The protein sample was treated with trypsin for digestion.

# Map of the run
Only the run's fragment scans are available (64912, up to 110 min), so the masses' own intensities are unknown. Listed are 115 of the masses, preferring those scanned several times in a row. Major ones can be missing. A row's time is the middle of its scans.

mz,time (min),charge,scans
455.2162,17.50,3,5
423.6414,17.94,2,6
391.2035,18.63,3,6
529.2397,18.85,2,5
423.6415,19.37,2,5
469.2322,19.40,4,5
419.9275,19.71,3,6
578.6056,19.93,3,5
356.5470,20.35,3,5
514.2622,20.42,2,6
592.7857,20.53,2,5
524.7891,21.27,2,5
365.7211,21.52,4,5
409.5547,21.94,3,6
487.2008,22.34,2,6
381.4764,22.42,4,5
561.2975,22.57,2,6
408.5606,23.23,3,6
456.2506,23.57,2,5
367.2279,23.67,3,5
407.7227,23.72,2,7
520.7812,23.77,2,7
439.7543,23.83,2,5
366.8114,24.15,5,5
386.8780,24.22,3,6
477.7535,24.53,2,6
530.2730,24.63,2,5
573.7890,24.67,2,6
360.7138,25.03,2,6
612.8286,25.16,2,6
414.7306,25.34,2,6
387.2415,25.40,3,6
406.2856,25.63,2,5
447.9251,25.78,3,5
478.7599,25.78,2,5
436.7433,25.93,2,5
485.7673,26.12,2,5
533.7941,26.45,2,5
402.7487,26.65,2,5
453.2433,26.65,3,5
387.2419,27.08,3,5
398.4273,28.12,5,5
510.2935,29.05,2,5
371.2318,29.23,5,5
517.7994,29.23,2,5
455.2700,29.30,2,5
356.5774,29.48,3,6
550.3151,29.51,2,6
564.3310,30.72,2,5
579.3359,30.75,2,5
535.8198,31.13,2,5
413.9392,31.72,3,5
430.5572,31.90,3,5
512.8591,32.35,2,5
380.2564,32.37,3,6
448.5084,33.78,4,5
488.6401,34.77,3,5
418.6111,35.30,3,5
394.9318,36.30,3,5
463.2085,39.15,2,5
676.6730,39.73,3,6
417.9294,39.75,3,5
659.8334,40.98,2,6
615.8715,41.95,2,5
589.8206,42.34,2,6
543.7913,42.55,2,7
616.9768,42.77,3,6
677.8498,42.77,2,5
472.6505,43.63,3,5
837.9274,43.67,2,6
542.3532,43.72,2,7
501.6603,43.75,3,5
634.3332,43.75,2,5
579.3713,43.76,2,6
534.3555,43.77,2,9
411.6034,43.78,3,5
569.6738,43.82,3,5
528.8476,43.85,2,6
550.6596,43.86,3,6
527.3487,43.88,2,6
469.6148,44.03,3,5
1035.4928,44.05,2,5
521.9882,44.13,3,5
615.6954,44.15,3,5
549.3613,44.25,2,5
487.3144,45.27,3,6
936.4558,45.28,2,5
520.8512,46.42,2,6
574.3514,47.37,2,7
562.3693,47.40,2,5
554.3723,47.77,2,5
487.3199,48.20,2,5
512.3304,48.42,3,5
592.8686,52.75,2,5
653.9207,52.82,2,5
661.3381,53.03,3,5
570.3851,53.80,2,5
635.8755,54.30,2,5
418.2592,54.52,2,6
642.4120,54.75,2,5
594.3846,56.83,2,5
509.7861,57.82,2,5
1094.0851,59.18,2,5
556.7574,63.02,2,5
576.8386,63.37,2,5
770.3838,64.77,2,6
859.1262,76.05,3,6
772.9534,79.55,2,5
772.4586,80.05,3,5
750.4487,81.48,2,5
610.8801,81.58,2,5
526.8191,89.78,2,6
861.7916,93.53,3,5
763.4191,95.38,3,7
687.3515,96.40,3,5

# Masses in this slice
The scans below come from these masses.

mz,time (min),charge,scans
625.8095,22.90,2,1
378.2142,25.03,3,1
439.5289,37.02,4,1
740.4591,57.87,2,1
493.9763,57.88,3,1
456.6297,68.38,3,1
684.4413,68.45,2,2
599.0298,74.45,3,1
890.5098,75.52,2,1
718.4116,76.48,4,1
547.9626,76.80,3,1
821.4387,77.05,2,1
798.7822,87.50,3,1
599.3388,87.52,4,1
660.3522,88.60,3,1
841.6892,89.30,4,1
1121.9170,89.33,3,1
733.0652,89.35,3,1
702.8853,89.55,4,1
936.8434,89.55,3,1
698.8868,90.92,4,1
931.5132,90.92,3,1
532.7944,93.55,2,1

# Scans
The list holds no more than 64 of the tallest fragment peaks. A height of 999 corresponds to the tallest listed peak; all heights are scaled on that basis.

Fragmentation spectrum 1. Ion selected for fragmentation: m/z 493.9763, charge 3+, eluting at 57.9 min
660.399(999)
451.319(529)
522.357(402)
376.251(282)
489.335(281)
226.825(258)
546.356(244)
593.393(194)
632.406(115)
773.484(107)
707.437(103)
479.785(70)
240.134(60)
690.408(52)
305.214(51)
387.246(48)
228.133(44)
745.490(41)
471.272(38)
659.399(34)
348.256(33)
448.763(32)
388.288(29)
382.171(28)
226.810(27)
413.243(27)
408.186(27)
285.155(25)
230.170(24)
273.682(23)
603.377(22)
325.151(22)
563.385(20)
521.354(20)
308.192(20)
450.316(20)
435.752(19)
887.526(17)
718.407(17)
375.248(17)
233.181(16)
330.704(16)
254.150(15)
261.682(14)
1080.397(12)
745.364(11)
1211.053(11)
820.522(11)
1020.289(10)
Peptide call: [TMTpro]-ALGNLNAAK[TMTpro], near certain, 99%
Annotated peaks: int NL (228.133) | y2++ (261.682) | int LGN (285.155) | whole tag (305.214) | a1 (348.256) | b1 (376.251) | y1 (451.319) | b2 (489.335) | y2 (522.357) | b3 (546.356) | y3 (593.393) | a4 (632.406) | b4 (660.399) | y4-NH3 (690.408) | y4 (707.437) | a5 (745.490) | b5 (773.484) | y5 (820.522) | b6 (887.526)

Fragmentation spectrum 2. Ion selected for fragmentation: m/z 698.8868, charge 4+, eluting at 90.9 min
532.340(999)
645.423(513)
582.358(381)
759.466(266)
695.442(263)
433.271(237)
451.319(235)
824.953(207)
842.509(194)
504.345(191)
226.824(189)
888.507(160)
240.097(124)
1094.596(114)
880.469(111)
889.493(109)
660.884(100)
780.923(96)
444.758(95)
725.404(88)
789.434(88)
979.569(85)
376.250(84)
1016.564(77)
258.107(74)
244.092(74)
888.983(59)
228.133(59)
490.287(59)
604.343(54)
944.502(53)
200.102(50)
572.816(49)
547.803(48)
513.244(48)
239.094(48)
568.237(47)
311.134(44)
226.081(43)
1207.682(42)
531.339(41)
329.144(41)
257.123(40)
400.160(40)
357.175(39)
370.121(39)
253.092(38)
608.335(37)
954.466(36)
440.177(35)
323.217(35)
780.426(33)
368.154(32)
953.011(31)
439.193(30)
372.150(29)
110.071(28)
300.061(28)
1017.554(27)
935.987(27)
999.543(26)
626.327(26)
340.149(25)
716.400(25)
Peptide call: [TMTpro]-AGVLNEQQAQELIDHFIMK[TMTpro], near certain, 99%
Annotated peaks: immonium H (110.071) | int QA (200.102) | int NE-H2O (226.081) | int LN (228.133) | int EQ-H2O (240.097) | int NE (244.092) | int DH (253.092) | int QQ (257.123) | int EQ (258.107) | int AQE-H2O (311.134) | int AQE (329.144) | int LNE (357.175) | int NEQ (372.150) | b1 (376.250) | int DHF (400.160) | b2 (433.271) | y1 (451.319) | y5++ (490.287) | a3 (504.345) | int IDHF (513.244) | b3 (532.340) | y6++ (547.803) | y2 (582.358) | y7++ (604.343) | b4 (645.423) | y8++ (660.884) | y3 (695.442) | y9-H2O++ (716.400) | y9++ (725.404) | b5 (759.466) | y10-H2O++ (780.426) | y10-NH3++ (780.923) | y10++ (789.434) | y11++ (824.953) | y4 (842.509) | y12-NH3++ (880.469) | b6 (888.507) | y12++ (888.983) | y13-NH3++ (944.502) | y13++ (953.011) | y5 (979.569) | b7-NH3 (999.543) | b7 (1016.564) | y6 (1094.596) | y7 (1207.682)

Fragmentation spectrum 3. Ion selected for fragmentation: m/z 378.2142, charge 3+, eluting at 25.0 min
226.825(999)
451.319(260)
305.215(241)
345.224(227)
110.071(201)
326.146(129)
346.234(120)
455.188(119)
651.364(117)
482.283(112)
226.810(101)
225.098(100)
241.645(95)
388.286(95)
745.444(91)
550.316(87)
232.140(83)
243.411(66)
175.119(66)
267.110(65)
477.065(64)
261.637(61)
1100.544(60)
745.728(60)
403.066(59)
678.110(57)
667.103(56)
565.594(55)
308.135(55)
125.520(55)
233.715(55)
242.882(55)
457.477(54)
Peptide call: unidentified

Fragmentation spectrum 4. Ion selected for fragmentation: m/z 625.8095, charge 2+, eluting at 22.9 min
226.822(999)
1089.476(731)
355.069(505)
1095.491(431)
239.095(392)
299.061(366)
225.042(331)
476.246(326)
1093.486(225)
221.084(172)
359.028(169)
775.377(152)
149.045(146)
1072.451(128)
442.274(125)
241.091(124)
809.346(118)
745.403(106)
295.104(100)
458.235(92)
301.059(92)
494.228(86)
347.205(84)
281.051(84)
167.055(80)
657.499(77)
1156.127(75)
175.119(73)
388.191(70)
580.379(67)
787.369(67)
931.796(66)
Peptide call: [TMTpro]-HMSDETAR, very likely, 95%
Annotated peaks: y1 (175.119) | y3 (347.205) | b4++ (388.191) | b1 (442.274) | y4-H2O (458.235) | y4 (476.246) | b6-H2O++ (494.228) | b4 (775.377) | y7 (809.346)

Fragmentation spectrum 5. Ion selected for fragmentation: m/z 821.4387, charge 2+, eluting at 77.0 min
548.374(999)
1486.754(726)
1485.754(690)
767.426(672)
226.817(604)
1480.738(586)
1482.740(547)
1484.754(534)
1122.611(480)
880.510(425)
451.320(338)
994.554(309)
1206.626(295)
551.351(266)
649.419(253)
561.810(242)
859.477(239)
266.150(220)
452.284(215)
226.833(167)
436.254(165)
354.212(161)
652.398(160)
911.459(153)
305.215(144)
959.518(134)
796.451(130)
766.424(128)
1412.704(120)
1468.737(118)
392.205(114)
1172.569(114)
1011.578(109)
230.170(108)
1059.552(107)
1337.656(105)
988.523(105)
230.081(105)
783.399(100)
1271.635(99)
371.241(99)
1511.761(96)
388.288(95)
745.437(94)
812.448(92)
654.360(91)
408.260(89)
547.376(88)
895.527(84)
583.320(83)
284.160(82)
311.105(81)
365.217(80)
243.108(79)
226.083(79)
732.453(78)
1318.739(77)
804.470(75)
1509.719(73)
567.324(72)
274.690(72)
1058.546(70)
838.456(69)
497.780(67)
Peptide call: [TMTpro]-MFAEQFNVPVR, near certain, 99%
Annotated peaks: whole tag (305.215) | y3-NH3 (354.212) | y3 (371.241) | a1 (408.260) | b1 (436.254) | y5-NH3 (567.324) | b2 (583.320) | b3 (654.360) | b4 (783.399) | prec-H2O++ (812.448) | y7 (859.477) | b5 (911.459) | y8 (988.523) | b6 (1058.546) | y9 (1059.552) | b7 (1172.569) | y10 (1206.626) | b8 (1271.635)
Probably co-isolated: [TMTpro]-FVTDLNQPVSVYM[Oxidation]TPK[TMTpro] [z=3] - y1 (451.320) | y2 (548.374) | b2 (551.351) | y3 (649.419) | b3 (652.398) | b4 (767.426) | y4 (796.451) | b5 (880.510) | y5 (959.518) | b6 (994.554) | b7 (1122.611) | b9 (1318.739)

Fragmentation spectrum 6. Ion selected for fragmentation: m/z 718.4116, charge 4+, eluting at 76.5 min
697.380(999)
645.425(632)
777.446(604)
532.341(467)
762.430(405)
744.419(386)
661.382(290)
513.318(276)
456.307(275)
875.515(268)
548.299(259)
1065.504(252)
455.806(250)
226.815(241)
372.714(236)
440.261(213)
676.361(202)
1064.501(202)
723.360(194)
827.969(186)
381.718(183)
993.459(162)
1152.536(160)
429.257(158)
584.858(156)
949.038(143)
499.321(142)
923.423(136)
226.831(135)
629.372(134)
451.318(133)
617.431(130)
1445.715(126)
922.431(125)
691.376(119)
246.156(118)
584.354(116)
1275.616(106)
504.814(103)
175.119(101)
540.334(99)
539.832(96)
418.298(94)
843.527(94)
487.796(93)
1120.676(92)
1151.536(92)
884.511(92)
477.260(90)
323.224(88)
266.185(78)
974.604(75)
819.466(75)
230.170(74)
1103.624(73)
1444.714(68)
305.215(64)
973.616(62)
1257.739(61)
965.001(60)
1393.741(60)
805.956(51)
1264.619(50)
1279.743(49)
Peptide call: [TMTpro]-GDALTLVELTPAQHFTK[TMTpro]PPAR, near certain, 99%
Annotated peaks: y1 (175.119) | y2 (246.156) | whole tag (305.215) | y4 (440.261) | b2 (477.260) | b3 (548.299) | y8++ (629.372) | b4 (661.382) | b5-H2O (744.419) | b5 (762.430) | y11++ (777.446) | y12++ (827.969) | b6 (875.515) | y13++ (884.511) | y14++ (949.038) | y6 (973.616) | b8 (1103.624) | y7 (1120.676) | y8 (1257.739)

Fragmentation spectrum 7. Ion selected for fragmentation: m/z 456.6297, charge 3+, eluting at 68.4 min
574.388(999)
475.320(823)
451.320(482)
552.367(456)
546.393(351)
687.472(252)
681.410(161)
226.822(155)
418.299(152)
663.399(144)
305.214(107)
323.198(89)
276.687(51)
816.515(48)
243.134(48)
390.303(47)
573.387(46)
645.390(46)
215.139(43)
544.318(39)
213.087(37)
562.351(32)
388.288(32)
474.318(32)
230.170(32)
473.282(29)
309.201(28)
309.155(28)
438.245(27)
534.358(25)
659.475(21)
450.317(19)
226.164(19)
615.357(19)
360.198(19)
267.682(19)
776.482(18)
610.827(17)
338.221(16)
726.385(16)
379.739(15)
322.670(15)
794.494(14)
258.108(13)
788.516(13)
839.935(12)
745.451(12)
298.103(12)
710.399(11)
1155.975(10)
Peptide call: [TMTpro]-LGVLETK[TMTpro], very likely, 95%
Annotated peaks: int LE-CO (215.139) | y1++ (226.164) | int LE (243.134) | y2-H2O++ (267.682) | y2++ (276.687) | whole tag (305.214) | a1 (390.303) | b1 (418.299) | y1 (451.320) | b2 (475.320) | y2-H2O (534.358) | a3 (546.393) | y2 (552.367) | b3 (574.388) | a4 (659.475) | y3-H2O (663.399) | y3 (681.410) | b4 (687.472) | y4-H2O (776.482) | a5 (788.516) | y4 (794.494) | b5 (816.515)

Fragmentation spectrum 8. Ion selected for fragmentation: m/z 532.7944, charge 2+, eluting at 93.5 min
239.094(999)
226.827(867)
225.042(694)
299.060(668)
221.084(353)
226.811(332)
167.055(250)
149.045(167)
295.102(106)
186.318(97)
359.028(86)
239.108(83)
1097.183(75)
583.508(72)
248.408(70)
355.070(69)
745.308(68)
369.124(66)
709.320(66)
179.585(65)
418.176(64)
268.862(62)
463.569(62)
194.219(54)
Peptide call: unidentified

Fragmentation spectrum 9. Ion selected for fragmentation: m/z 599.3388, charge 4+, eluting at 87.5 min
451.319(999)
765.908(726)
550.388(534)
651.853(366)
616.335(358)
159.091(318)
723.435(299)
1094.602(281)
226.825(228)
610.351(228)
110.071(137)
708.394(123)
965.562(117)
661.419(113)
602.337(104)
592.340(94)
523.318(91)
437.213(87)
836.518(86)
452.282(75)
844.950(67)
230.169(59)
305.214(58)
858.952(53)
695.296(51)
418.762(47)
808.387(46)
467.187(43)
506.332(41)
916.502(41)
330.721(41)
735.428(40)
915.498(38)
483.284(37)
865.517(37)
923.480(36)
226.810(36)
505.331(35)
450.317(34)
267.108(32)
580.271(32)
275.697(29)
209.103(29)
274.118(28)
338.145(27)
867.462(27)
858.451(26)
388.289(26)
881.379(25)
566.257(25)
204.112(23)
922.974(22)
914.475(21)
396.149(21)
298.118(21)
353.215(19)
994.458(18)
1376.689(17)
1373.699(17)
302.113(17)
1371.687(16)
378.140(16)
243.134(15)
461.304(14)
Peptide call: [TMTpro]-FASLIEEHALDWQVK[TMTpro], near certain, 99%
Annotated peaks: immonium H (110.071) | immonium W (159.091) | int HA (209.103) | int IE (243.134) | int EH (267.108) | int DW-CO (274.118) | y2++ (275.697) | int DW (302.113) | whole tag (305.214) | int EHA (338.145) | int EEH-H2O (378.140) | int EEH (396.149) | int HALD (437.213) | y1 (451.319) | b1 (452.282) | int EEHA (467.187) | b2 (523.318) | y2 (550.388) | b3-H2O (592.340) | b3 (610.351) | b8++ (616.335) | b9++ (651.853) | y3-NH3 (661.419) | b10++ (708.394) | b4 (723.435) | b11++ (765.908) | b5 (836.518) | b12++ (858.952) | b13++ (922.974) | b13++ iso1 (923.480) | b6 (965.562) | b7 (1094.602)

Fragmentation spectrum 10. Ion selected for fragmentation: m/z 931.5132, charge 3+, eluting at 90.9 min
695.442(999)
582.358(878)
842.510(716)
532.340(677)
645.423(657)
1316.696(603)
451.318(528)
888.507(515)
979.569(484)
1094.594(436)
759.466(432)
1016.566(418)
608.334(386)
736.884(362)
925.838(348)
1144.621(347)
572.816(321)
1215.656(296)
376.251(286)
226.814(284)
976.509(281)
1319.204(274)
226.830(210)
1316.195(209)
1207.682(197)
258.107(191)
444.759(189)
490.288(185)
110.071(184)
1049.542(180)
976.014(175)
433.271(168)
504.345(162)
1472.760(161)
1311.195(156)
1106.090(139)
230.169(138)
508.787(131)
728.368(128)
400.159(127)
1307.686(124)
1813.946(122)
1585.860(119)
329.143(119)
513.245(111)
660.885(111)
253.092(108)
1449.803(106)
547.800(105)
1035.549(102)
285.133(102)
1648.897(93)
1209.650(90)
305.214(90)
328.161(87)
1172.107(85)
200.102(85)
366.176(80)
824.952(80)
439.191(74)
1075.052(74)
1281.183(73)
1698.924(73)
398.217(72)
The same neutral mass as scan 2, in a different charge state and at about the same time. Shared peaks include that scan's y4, y5, y5++, y6, y6++, y7, y8++ and y11++.
Peptide call: [TMTpro]-AGVLNEQQAQELIDHFIMK[TMTpro], near certain, 99%
Annotated peaks: immonium H (110.071) | int QA (200.102) | int DH (253.092) | int EQ (258.107) | int HF (285.133) | whole tag (305.214) | int QQA (328.161) | int AQE (329.143) | int IDH (366.176) | b1 (376.251) | int HFI (398.217) | int DHF (400.159) | b2 (433.271) | y1 (451.318) | y5++ (490.288) | a3 (504.345) | int IDHF (513.245) | b3 (532.340) | y6++ (547.800) | y2 (582.358) | b4 (645.423) | y8++ (660.885) | y3 (695.442) | b5 (759.466) | y11++ (824.952) | y4 (842.510) | b6 (888.507) | prec-NH3+++ (925.838) | b15++ (976.014) | b15++ iso1 (976.509) | y5 (979.569) | b7 (1016.566) | b16++ (1049.542) | y6 (1094.594) | b17++ (1106.090) | b8 (1144.621) | y17-NH3++ (1172.107) | y7 (1207.682) | b9 (1215.656) | y9 (1449.803) | b11 (1472.760) | y11 (1648.897) | b13 (1698.924) | b14 (1813.946)

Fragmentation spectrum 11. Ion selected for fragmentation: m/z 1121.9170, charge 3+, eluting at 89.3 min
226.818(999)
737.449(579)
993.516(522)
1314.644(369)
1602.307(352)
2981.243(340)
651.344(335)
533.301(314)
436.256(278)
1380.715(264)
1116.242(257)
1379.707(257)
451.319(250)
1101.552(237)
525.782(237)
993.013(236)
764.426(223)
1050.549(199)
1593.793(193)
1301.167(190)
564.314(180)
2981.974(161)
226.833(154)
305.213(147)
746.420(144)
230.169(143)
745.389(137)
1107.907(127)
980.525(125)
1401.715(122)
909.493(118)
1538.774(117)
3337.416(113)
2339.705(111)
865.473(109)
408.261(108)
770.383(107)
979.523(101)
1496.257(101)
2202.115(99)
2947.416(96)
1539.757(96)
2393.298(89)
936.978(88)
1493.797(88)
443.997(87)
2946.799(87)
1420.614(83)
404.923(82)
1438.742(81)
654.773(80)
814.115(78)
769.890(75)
Peptide call: [TMTpro]-MQSITNALTDLGYLTQEDRGDGTQK[TMTpro], near certain, 99%
Annotated peaks: whole tag (305.213) | a1 (408.261) | b1 (436.256) | y1 (451.319) | y7++ (533.301) | b2 (564.314) | b3 (651.344) | y4 (737.449) | b4-H2O (746.420) | b4 (764.426) | y11++ (769.890) | b5 (865.473) | y6 (909.493) | b6 (979.523) | b6 iso1 (980.525) | y15++ (993.013) | y15++ iso1 (993.516) | b7 (1050.549) | prec-NH3+++ (1116.242) | b10 (1379.707) | b10 iso1 (1380.715) | y11 (1538.774)

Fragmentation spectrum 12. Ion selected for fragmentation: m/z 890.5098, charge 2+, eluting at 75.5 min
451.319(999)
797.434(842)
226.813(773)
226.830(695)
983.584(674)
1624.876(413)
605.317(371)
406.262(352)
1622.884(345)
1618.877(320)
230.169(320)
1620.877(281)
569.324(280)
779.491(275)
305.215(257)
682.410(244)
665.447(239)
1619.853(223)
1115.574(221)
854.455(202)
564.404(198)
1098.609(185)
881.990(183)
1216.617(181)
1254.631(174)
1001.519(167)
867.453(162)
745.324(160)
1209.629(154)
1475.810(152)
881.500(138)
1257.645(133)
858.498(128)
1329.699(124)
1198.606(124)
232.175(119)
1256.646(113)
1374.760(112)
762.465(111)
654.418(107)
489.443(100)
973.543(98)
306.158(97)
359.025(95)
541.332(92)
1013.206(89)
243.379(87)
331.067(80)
Peptide call: [TMTpro]-TYLDGFNTIK[TMTpro], near certain, 99%
Annotated peaks: whole tag (305.215) | b1 (406.262) | y1 (451.319) | a2 (541.332) | y2 (564.404) | b2 (569.324) | a3 (654.418) | y3 (665.447) | b3 (682.410) | y4-NH3 (762.465) | y4 (779.491) | b4 (797.434) | b5 (854.455) | prec-H2O++ (881.500) | prec-NH3++ (881.990) | y6 (983.584) | b6 (1001.519) | y7 (1098.609) | b7 (1115.574) | b8-H2O (1198.606) | b8 (1216.617) | b9 (1329.699) | y9 (1374.760)

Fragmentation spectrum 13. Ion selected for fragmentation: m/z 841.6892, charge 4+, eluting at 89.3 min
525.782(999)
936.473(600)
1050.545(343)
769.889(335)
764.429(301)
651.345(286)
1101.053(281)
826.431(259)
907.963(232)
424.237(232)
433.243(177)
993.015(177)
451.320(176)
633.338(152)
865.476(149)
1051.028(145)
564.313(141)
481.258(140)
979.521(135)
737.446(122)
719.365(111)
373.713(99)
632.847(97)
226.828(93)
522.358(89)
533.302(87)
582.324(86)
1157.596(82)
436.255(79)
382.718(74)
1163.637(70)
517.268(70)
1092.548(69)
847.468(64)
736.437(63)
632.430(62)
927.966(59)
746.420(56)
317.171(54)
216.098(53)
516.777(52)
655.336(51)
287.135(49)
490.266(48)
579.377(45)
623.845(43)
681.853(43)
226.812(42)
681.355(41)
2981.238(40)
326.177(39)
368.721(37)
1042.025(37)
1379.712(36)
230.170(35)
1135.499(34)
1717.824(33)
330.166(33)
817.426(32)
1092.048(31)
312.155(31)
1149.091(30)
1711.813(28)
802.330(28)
The same neutral mass as scan 11, at another charge and at about the same time. Recurring here: that scan's b5, b6, b10, y1, y4, y7++, y11++ and y15++.
Peptide call: [TMTpro]-MQSITNALTDLGYLTQEDRGDGTQK[TMTpro], near certain, 99%
Annotated peaks: int QS (216.098) | int TNA (287.135) | int LTD-H2O (312.155) | int LTD (330.166) | b1 (436.255) | y1 (451.320) | y7++ (533.302) | b2 (564.313) | y2 (579.377) | b3-H2O (633.338) | b3 (651.345) | y9++ (655.336) | y10++ (719.365) | a4 (736.437) | y4 (737.446) | b4-H2O (746.420) | b4 (764.429) | y11++ (769.889) | y12-H2O++ (817.426) | y12++ (826.431) | b5-H2O (847.468) | b5 (865.476) | y13++ (907.963) | y14-NH3++ (927.966) | y14++ (936.473) | b6 (979.521) | y15++ (993.015) | y16-NH3++ (1042.025) | y17-H2O++ (1092.048) | y17-NH3++ (1092.548) | y17++ (1101.053) | y18-NH3++ (1149.091) | y18++ (1157.596) | b8 (1163.637) | b10 (1379.712)

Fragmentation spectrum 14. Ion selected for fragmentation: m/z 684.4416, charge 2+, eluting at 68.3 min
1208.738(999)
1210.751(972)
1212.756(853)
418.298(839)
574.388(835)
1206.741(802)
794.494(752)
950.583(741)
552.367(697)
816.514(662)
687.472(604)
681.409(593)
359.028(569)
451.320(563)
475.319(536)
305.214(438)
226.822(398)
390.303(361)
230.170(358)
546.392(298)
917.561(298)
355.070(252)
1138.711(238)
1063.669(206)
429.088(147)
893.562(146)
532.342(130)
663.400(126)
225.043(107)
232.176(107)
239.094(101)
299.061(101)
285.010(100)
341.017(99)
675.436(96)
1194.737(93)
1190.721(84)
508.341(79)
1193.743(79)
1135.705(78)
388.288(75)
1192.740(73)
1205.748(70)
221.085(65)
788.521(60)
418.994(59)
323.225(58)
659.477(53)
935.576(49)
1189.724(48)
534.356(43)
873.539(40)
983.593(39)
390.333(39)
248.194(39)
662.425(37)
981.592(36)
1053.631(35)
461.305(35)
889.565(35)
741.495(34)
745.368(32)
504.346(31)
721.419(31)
The same neutral mass as scan 7, at another charge and at about the same time. Recurring here: scan 7's b2, b3, b4, b5, y1, y2, y3 and y4.
Peptide call: [TMTpro]-LGVLETK[TMTpro], near certain, 99%
Annotated peaks: whole tag (305.214) | a1 (390.303) | b1 (418.298) | y1 (451.320) | b2 (475.319) | y2-H2O (534.356) | a3 (546.392) | y2 (552.367) | b3 (574.388) | a4 (659.477) | y3-H2O (663.400) | prec-H2O++ (675.436) | y3 (681.409) | b4 (687.472) | a5 (788.521) | y4 (794.494) | b5 (816.514) | a6 (889.565) | y5 (893.562) | b6 (917.561) | y6 (950.583)

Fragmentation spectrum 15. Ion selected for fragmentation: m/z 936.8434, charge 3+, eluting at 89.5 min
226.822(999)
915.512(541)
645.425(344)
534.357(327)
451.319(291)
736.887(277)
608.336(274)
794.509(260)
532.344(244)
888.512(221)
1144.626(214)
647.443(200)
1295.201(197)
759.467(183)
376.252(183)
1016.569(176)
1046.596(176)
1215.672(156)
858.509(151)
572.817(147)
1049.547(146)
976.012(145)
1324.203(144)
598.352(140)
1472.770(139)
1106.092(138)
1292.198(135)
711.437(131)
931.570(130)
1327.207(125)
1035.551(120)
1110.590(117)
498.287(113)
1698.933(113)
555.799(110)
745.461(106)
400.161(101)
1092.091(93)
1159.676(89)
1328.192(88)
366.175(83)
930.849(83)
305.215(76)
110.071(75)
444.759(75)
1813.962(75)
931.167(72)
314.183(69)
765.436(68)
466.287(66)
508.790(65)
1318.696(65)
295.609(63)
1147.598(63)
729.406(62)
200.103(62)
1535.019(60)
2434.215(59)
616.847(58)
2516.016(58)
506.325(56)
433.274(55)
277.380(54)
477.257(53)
Relative to scan 2, this peptide measures about 15.99 Da heavier. Recurring here: that scan's b1, b2, b3, b4, b5, b6, b7 and y1. Shifted by that mass, divided by the ion's charge: scan 2's y2 to 598.352, y3 to 711.437, y4 to 858.509, y5++ to 498.287, y6 to 1110.590.
Peptide call: [TMTpro]-AGVLNEQQAQELIDHFIM[Oxidation]K[TMTpro], near certain, 99%
Annotated peaks: immonium H (110.071) | whole tag (305.215) | int IDH (366.175) | b1 (376.252) | int DHF (400.161) | b2 (433.274) | y1 (451.319) | y5-CH4SO++ (466.287) | y5++ (498.287) | b3 (532.344) | y2-CH4SO (534.357) | y6++ (555.799) | y2 (598.352) | b4 (645.425) | y3-CH4SO (647.443) | y3 (711.437) | b5 (759.467) | y4-CH4SO (794.509) | y4 (858.509) | b6 (888.512) | prec-CH4SO+++ (915.512) | prec-H2O+++ (930.849) | prec-NH3+++ (931.167) | y5-CH4SO (931.570) | b15++ (976.012) | b7 (1016.569) | y6-CH4SO (1046.596) | b16++ (1049.547) | b17++ (1106.092) | y6 (1110.590) | b8 (1144.626) | y7-CH4SO (1159.676) | b9 (1215.672) | b11 (1472.770) | b13 (1698.933) | b14 (1813.962)

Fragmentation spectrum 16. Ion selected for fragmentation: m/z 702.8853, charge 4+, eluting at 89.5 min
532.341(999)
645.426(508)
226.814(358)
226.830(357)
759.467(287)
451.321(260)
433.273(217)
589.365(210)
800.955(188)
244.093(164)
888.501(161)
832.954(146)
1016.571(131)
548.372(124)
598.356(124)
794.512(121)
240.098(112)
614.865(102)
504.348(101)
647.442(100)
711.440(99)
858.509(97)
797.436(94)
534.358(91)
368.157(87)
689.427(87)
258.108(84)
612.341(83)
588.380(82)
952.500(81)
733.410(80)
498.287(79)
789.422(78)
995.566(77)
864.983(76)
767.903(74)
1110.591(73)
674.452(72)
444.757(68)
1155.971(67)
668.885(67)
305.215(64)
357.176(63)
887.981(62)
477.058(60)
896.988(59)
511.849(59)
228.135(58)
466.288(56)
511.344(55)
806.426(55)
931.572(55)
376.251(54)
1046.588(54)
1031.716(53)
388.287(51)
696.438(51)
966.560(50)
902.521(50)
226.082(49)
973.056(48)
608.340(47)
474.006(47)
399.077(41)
The same neutral mass as scan 15, at another charge and at about the same time. Recurring here: scan 15's b5, b7, y1, y2, y3, y4, y5++ and y6.
Peptide call: [TMTpro]-AGVLNEQQAQELIDHFIM[Oxidation]K[TMTpro], near certain, 99%
Annotated peaks: int NE-H2O (226.082) | int LN (228.135) | int EQ-H2O (240.098) | int NE (244.093) | int EQ (258.108) | whole tag (305.215) | int LNE (357.176) | b1 (376.251) | b2 (433.273) | y1 (451.321) | y5-CH4SO++ (466.288) | y5++ (498.287) | a3 (504.348) | b3 (532.341) | y2-CH4SO (534.358) | y2 (598.356) | y7++ (612.341) | b4 (645.426) | y3-CH4SO (647.442) | y8++ (668.885) | y3 (711.440) | y9++ (733.410) | b5 (759.467) | y4-CH4SO (794.512) | y10++ (797.436) | y11-CH4SO++ (800.955) | y11++ (832.954) | y4 (858.509) | y12-CH4SO++ (864.983) | y12-H2O++ (887.981) | y12++ (896.988) | y5-CH4SO (931.572) | y13-NH3++ (952.500) | y5 (995.566) | b7 (1016.571) | y6 (1110.591)

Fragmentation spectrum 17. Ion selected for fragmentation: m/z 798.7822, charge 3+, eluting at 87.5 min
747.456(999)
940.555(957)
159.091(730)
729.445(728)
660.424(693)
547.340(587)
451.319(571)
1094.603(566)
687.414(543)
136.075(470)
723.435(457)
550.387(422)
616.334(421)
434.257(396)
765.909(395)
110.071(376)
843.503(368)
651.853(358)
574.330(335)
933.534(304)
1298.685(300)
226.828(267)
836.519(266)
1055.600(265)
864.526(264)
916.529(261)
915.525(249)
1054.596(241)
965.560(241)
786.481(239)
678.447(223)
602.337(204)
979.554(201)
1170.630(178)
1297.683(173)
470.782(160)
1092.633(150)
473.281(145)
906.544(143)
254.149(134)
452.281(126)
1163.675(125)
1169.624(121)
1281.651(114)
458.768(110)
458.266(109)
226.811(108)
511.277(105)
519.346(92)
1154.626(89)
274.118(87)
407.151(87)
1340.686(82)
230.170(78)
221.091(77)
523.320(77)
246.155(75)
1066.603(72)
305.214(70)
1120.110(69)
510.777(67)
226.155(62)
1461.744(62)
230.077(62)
Same neutral mass as scan 9, at another charge and at about the same time. Shared peaks include that scan's b5, b6, b7, b8++, b9++, b11++, y1 and y2.
Peptide call: [TMTpro]-FASLIEEHALDWQVK[TMTpro], near certain, 99%
Annotated peaks: immonium H (110.071) | immonium W (159.091) | whole tag (305.214) | y1 (451.319) | b1 (452.281) | b2 (523.320) | y2 (550.387) | b8++ (616.334) | b9++ (651.853) | y3 (678.447) | b4 (723.435) | b11++ (765.909) | b5 (836.519) | y4 (864.526) | b6 (965.560) | y5 (979.554) | a7 (1066.603) | y6 (1092.633) | b7 (1094.603) | y7 (1163.675)
Probably co-isolated: [TMTpro]-EILSWYGADNPGVLTNLAR [z=3] - y2 (246.155) | y4 (473.281) | b2 (547.340) | y5 (574.330) | b3 (660.424) | y6 (687.414) | b4 (747.456) | y7 (786.481) | y8 (843.503) | b5 (933.534) | y9 (940.555) | y10 (1054.596) | y11 (1169.624) | y13 (1297.683)

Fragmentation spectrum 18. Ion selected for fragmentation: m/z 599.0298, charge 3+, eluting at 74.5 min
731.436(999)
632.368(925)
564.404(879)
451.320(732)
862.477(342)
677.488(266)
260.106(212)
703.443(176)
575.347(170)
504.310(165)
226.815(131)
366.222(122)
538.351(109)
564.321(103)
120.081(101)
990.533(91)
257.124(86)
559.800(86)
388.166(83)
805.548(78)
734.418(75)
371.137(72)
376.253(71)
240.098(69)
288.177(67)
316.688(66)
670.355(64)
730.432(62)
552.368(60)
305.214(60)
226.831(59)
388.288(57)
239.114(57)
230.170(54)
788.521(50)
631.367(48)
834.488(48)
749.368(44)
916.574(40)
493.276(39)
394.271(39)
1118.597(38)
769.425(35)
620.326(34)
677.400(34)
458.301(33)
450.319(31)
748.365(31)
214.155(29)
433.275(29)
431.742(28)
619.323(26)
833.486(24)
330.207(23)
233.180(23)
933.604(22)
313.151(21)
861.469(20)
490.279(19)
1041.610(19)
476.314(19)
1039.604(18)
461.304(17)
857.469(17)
Peptide call: [TMTpro]-AGAAGVMQQIIK[TMTpro], near certain, 99%
Annotated peaks: int QQ (257.124) | int MQ (260.106) | whole tag (305.214) | b1 (376.253) | int MQQ (388.166) | b2 (433.275) | y1 (451.320) | a3 (476.314) | b3 (504.310) | y2 (564.404) | b4 (575.347) | b5 (632.368) | y3 (677.488) | a6 (703.443) | b6 (731.436) | y4-NH3 (788.521) | y4 (805.548) | a7 (834.488) | b7 (862.477) | y5-NH3 (916.574) | y5 (933.604) | b8 (990.533) | b9 (1118.597)

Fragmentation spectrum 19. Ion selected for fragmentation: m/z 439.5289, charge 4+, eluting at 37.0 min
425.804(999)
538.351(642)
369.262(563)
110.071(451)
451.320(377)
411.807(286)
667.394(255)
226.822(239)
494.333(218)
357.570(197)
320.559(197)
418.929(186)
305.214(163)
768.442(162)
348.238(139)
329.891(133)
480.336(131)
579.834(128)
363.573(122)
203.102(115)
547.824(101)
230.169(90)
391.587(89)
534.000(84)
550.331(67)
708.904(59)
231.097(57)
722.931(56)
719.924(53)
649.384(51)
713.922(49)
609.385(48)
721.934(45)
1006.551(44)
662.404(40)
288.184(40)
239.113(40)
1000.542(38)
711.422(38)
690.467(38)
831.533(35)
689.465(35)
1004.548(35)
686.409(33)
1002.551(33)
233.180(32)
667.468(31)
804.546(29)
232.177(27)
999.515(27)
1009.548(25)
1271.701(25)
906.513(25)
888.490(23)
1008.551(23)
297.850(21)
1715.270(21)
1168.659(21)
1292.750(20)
Peptide call: [TMTpro]-K[TMTpro]IHTESK[TMTpro], near certain, 99%
Annotated peaks: immonium H (110.071) | int TE-CO (203.102) | int TE (231.097) | int HT (239.113) | whole tag (305.214) | b3+++ (329.891) | b4+++ (363.573) | b1++ (369.262) | b2++ (425.804) | y1 (451.320) | b3++ (494.333) | y2 (538.351) | y3-H2O (649.384) | y3 (667.394) | y4 (768.442)

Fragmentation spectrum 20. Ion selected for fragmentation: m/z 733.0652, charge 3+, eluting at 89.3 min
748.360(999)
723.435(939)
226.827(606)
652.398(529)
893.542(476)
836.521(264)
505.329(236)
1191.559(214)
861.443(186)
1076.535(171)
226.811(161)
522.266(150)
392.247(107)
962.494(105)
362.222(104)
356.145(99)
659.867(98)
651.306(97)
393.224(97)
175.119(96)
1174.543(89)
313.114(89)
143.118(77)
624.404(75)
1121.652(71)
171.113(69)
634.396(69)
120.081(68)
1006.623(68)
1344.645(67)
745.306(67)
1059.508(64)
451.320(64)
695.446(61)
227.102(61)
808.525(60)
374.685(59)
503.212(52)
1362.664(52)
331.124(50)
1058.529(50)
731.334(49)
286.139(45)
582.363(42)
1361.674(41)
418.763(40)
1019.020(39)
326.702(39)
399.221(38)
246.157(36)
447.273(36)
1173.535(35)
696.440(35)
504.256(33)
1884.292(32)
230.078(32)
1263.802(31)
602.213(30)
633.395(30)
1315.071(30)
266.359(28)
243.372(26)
Peptide call: [TMTpro]-SLFAIGIDNTLPEEFAR, near certain, 99%
Annotated peaks: immonium F (120.081) | int IG-CO (143.118) | int IG (171.113) | y1 (175.119) | int PE (227.102) | int DN (230.078) | y2 (246.157) | int GID (286.139) | int DNT-H2O (313.114) | int DNT (331.124) | int PEE (356.145) | y6++ (374.685) | b1 (392.247) | y3 (393.224) | int IGID (399.221) | int PEEF (503.212) | y4-H2O (504.256) | b2 (505.329) | y4 (522.266) | a3 (624.404) | y5 (651.306) | b3 (652.398) | b4 (723.435) | y6-NH3 (731.334) | y6 (748.360) | a5 (808.525) | b5 (836.521) | y7 (861.443) | b6 (893.542) | y8 (962.494) | b7 (1006.623) | y9-H2O (1058.529) | y9-NH3 (1059.508) | y9 (1076.535) | b8 (1121.652) | y10-NH3 (1174.543) | y10 (1191.559) | y12-NH3 (1344.645) | y12 (1361.674)

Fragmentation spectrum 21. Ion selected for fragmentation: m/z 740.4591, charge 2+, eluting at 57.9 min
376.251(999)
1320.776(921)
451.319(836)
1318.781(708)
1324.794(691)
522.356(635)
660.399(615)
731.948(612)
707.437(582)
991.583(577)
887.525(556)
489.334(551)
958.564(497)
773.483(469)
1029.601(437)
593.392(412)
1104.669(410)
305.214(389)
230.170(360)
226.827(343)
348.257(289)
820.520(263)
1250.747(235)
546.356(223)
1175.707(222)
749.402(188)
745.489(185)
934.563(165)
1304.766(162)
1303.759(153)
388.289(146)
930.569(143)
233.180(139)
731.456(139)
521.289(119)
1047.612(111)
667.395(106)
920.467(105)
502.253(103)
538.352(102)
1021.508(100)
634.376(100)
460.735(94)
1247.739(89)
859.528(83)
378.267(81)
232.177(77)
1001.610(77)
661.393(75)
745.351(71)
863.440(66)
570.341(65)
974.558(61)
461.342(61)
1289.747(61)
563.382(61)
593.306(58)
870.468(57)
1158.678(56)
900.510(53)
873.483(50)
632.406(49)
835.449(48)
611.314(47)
The same neutral mass as scan 1, in a different charge state and at about the same time. Shared peaks include scan 1's b4, b5, b6, y1, y2, y3, y4 and y5.
Peptide call: [TMTpro]-ALGNLNAAK[TMTpro], near certain, 99%
Annotated peaks: whole tag (305.214) | a1 (348.257) | b1 (376.251) | y1 (451.319) | a2 (461.342) | b2 (489.334) | y2 (522.356) | b3 (546.356) | y3 (593.392) | a4 (632.406) | b4 (660.399) | y4 (707.437) | prec-H2O++ (731.456) | prec-NH3++ (731.948) | a5 (745.489) | b5 (773.483) | y5 (820.520) | a6 (859.528) | b6 (887.525) | a7 (930.569) | y6 (934.563) | b7 (958.564) | y7-NH3 (974.558) | y7 (991.583) | a8 (1001.610) | b8 (1029.601) | y8 (1104.669)

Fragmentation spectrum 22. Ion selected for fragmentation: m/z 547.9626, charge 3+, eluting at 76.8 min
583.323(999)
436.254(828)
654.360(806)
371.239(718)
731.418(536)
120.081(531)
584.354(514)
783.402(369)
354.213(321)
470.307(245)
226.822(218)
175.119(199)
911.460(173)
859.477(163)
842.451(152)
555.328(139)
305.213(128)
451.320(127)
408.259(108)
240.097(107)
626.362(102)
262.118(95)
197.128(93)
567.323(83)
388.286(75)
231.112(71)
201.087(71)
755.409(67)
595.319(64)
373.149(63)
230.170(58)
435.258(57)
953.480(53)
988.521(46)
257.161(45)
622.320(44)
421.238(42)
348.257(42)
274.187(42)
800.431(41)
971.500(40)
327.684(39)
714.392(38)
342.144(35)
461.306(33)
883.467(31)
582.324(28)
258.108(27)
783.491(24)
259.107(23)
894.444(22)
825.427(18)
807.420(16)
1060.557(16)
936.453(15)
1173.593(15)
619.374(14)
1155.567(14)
Same neutral mass as scan 5, in a different charge state and at about the same time. The peaks in common include that scan's b1, b2, b3, b4, b5, y3, y7 and y8.
Peptide call: [TMTpro]-MFAEQFNVPVR, near certain, 99%
Annotated peaks: immonium F (120.081) | y1 (175.119) | int VP (197.128) | int AE (201.087) | int EQ-H2O (240.097) | y2-NH3 (257.161) | int EQ (258.108) | int FN (262.118) | y2 (274.187) | whole tag (305.213) | y3-NH3 (354.213) | y3 (371.239) | a1 (408.259) | b1 (436.254) | y4 (470.307) | a2 (555.328) | y5-NH3 (567.323) | b2 (583.323) | y5 (584.354) | a3 (626.362) | b3 (654.360) | y6-NH3 (714.392) | y6 (731.418) | a4 (755.409) | b4 (783.402) | y7-NH3 (842.451) | y7 (859.477) | a5 (883.467) | b5 (911.460) | y8-NH3 (971.500) | y8 (988.521)

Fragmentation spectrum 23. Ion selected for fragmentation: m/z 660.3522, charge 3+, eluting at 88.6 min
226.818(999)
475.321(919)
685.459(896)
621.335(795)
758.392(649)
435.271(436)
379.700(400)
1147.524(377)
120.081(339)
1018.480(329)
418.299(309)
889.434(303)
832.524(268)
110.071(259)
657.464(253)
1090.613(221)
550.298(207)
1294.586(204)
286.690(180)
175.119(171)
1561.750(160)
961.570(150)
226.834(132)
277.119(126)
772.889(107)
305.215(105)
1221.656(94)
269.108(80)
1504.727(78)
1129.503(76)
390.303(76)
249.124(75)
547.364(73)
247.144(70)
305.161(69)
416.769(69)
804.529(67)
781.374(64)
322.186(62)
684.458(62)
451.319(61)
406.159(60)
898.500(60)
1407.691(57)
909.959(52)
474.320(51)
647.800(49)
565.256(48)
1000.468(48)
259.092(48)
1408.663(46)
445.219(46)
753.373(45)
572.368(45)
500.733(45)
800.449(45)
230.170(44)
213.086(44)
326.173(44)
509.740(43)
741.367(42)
Peptide call: [TMTpro]-IGPLFEEMHADLFR, near certain, 99%
Annotated peaks: immonium H (110.071) | immonium F (120.081) | y1 (175.119) | int FE-CO (249.124) | int EE (259.092) | int MH (269.108) | int FE (277.119) | y2-NH3 (305.161) | whole tag (305.215) | y2 (322.186) | y6++ (379.700) | a1 (390.303) | int FEE (406.159) | b1 (418.299) | y3 (435.271) | y7++ (445.219) | b2 (475.321) | y8-H2O++ (500.733) | y8++ (509.740) | y4 (550.298) | y9-H2O++ (565.256) | b3 (572.368) | y5 (621.335) | y10++ (647.800) | a4 (657.464) | b4 (685.459) | y6-NH3 (741.367) | y6 (758.392) | b11++ (772.889) | y13++ (781.374) | a5 (804.529) | b5 (832.524) | y7 (889.434) | b6 (961.570) | y8-H2O (1000.468) | y8 (1018.480) | b7 (1090.613) | y9-H2O (1129.503) | y9 (1147.524) | b8 (1221.656) | y10 (1294.586) | y11 (1407.691) | y12 (1504.727) | y13 (1561.750)

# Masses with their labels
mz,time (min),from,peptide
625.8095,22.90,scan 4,[TMTpro]-HMSDETAR
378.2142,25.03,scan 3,unknown
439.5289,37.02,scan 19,[TMTpro]-K[TMTpro]IHTESK[TMTpro]
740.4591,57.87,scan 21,[TMTpro]-ALGNLNAAK[TMTpro]
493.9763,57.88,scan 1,[TMTpro]-ALGNLNAAK[TMTpro]
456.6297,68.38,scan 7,[TMTpro]-LGVLETK[TMTpro]
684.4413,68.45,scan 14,[TMTpro]-LGVLETK[TMTpro]
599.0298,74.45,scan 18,[TMTpro]-AGAAGVMQQIIK[TMTpro]
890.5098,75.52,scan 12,[TMTpro]-TYLDGFNTIK[TMTpro]
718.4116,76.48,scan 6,[TMTpro]-GDALTLVELTPAQHFTK[TMTpro]PPAR
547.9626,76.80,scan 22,[TMTpro]-MFAEQFNVPVR
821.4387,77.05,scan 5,[TMTpro]-MFAEQFNVPVR
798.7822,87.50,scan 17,[TMTpro]-FASLIEEHALDWQVK[TMTpro]
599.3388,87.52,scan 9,[TMTpro]-FASLIEEHALDWQVK[TMTpro]
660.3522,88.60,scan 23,[TMTpro]-IGPLFEEMHADLFR
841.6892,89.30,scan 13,[TMTpro]-MQSITNALTDLGYLTQEDRGDGTQK[TMTpro]
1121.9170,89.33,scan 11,[TMTpro]-MQSITNALTDLGYLTQEDRGDGTQK[TMTpro]
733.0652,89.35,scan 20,[TMTpro]-SLFAIGIDNTLPEEFAR
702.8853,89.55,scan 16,[TMTpro]-AGVLNEQQAQELIDHFIM[Oxidation]K[TMTpro]
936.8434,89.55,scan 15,[TMTpro]-AGVLNEQQAQELIDHFIM[Oxidation]K[TMTpro]
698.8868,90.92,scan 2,[TMTpro]-AGVLNEQQAQELIDHFIMK[TMTpro]
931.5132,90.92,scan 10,[TMTpro]-AGVLNEQQAQELIDHFIMK[TMTpro]
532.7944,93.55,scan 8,unknown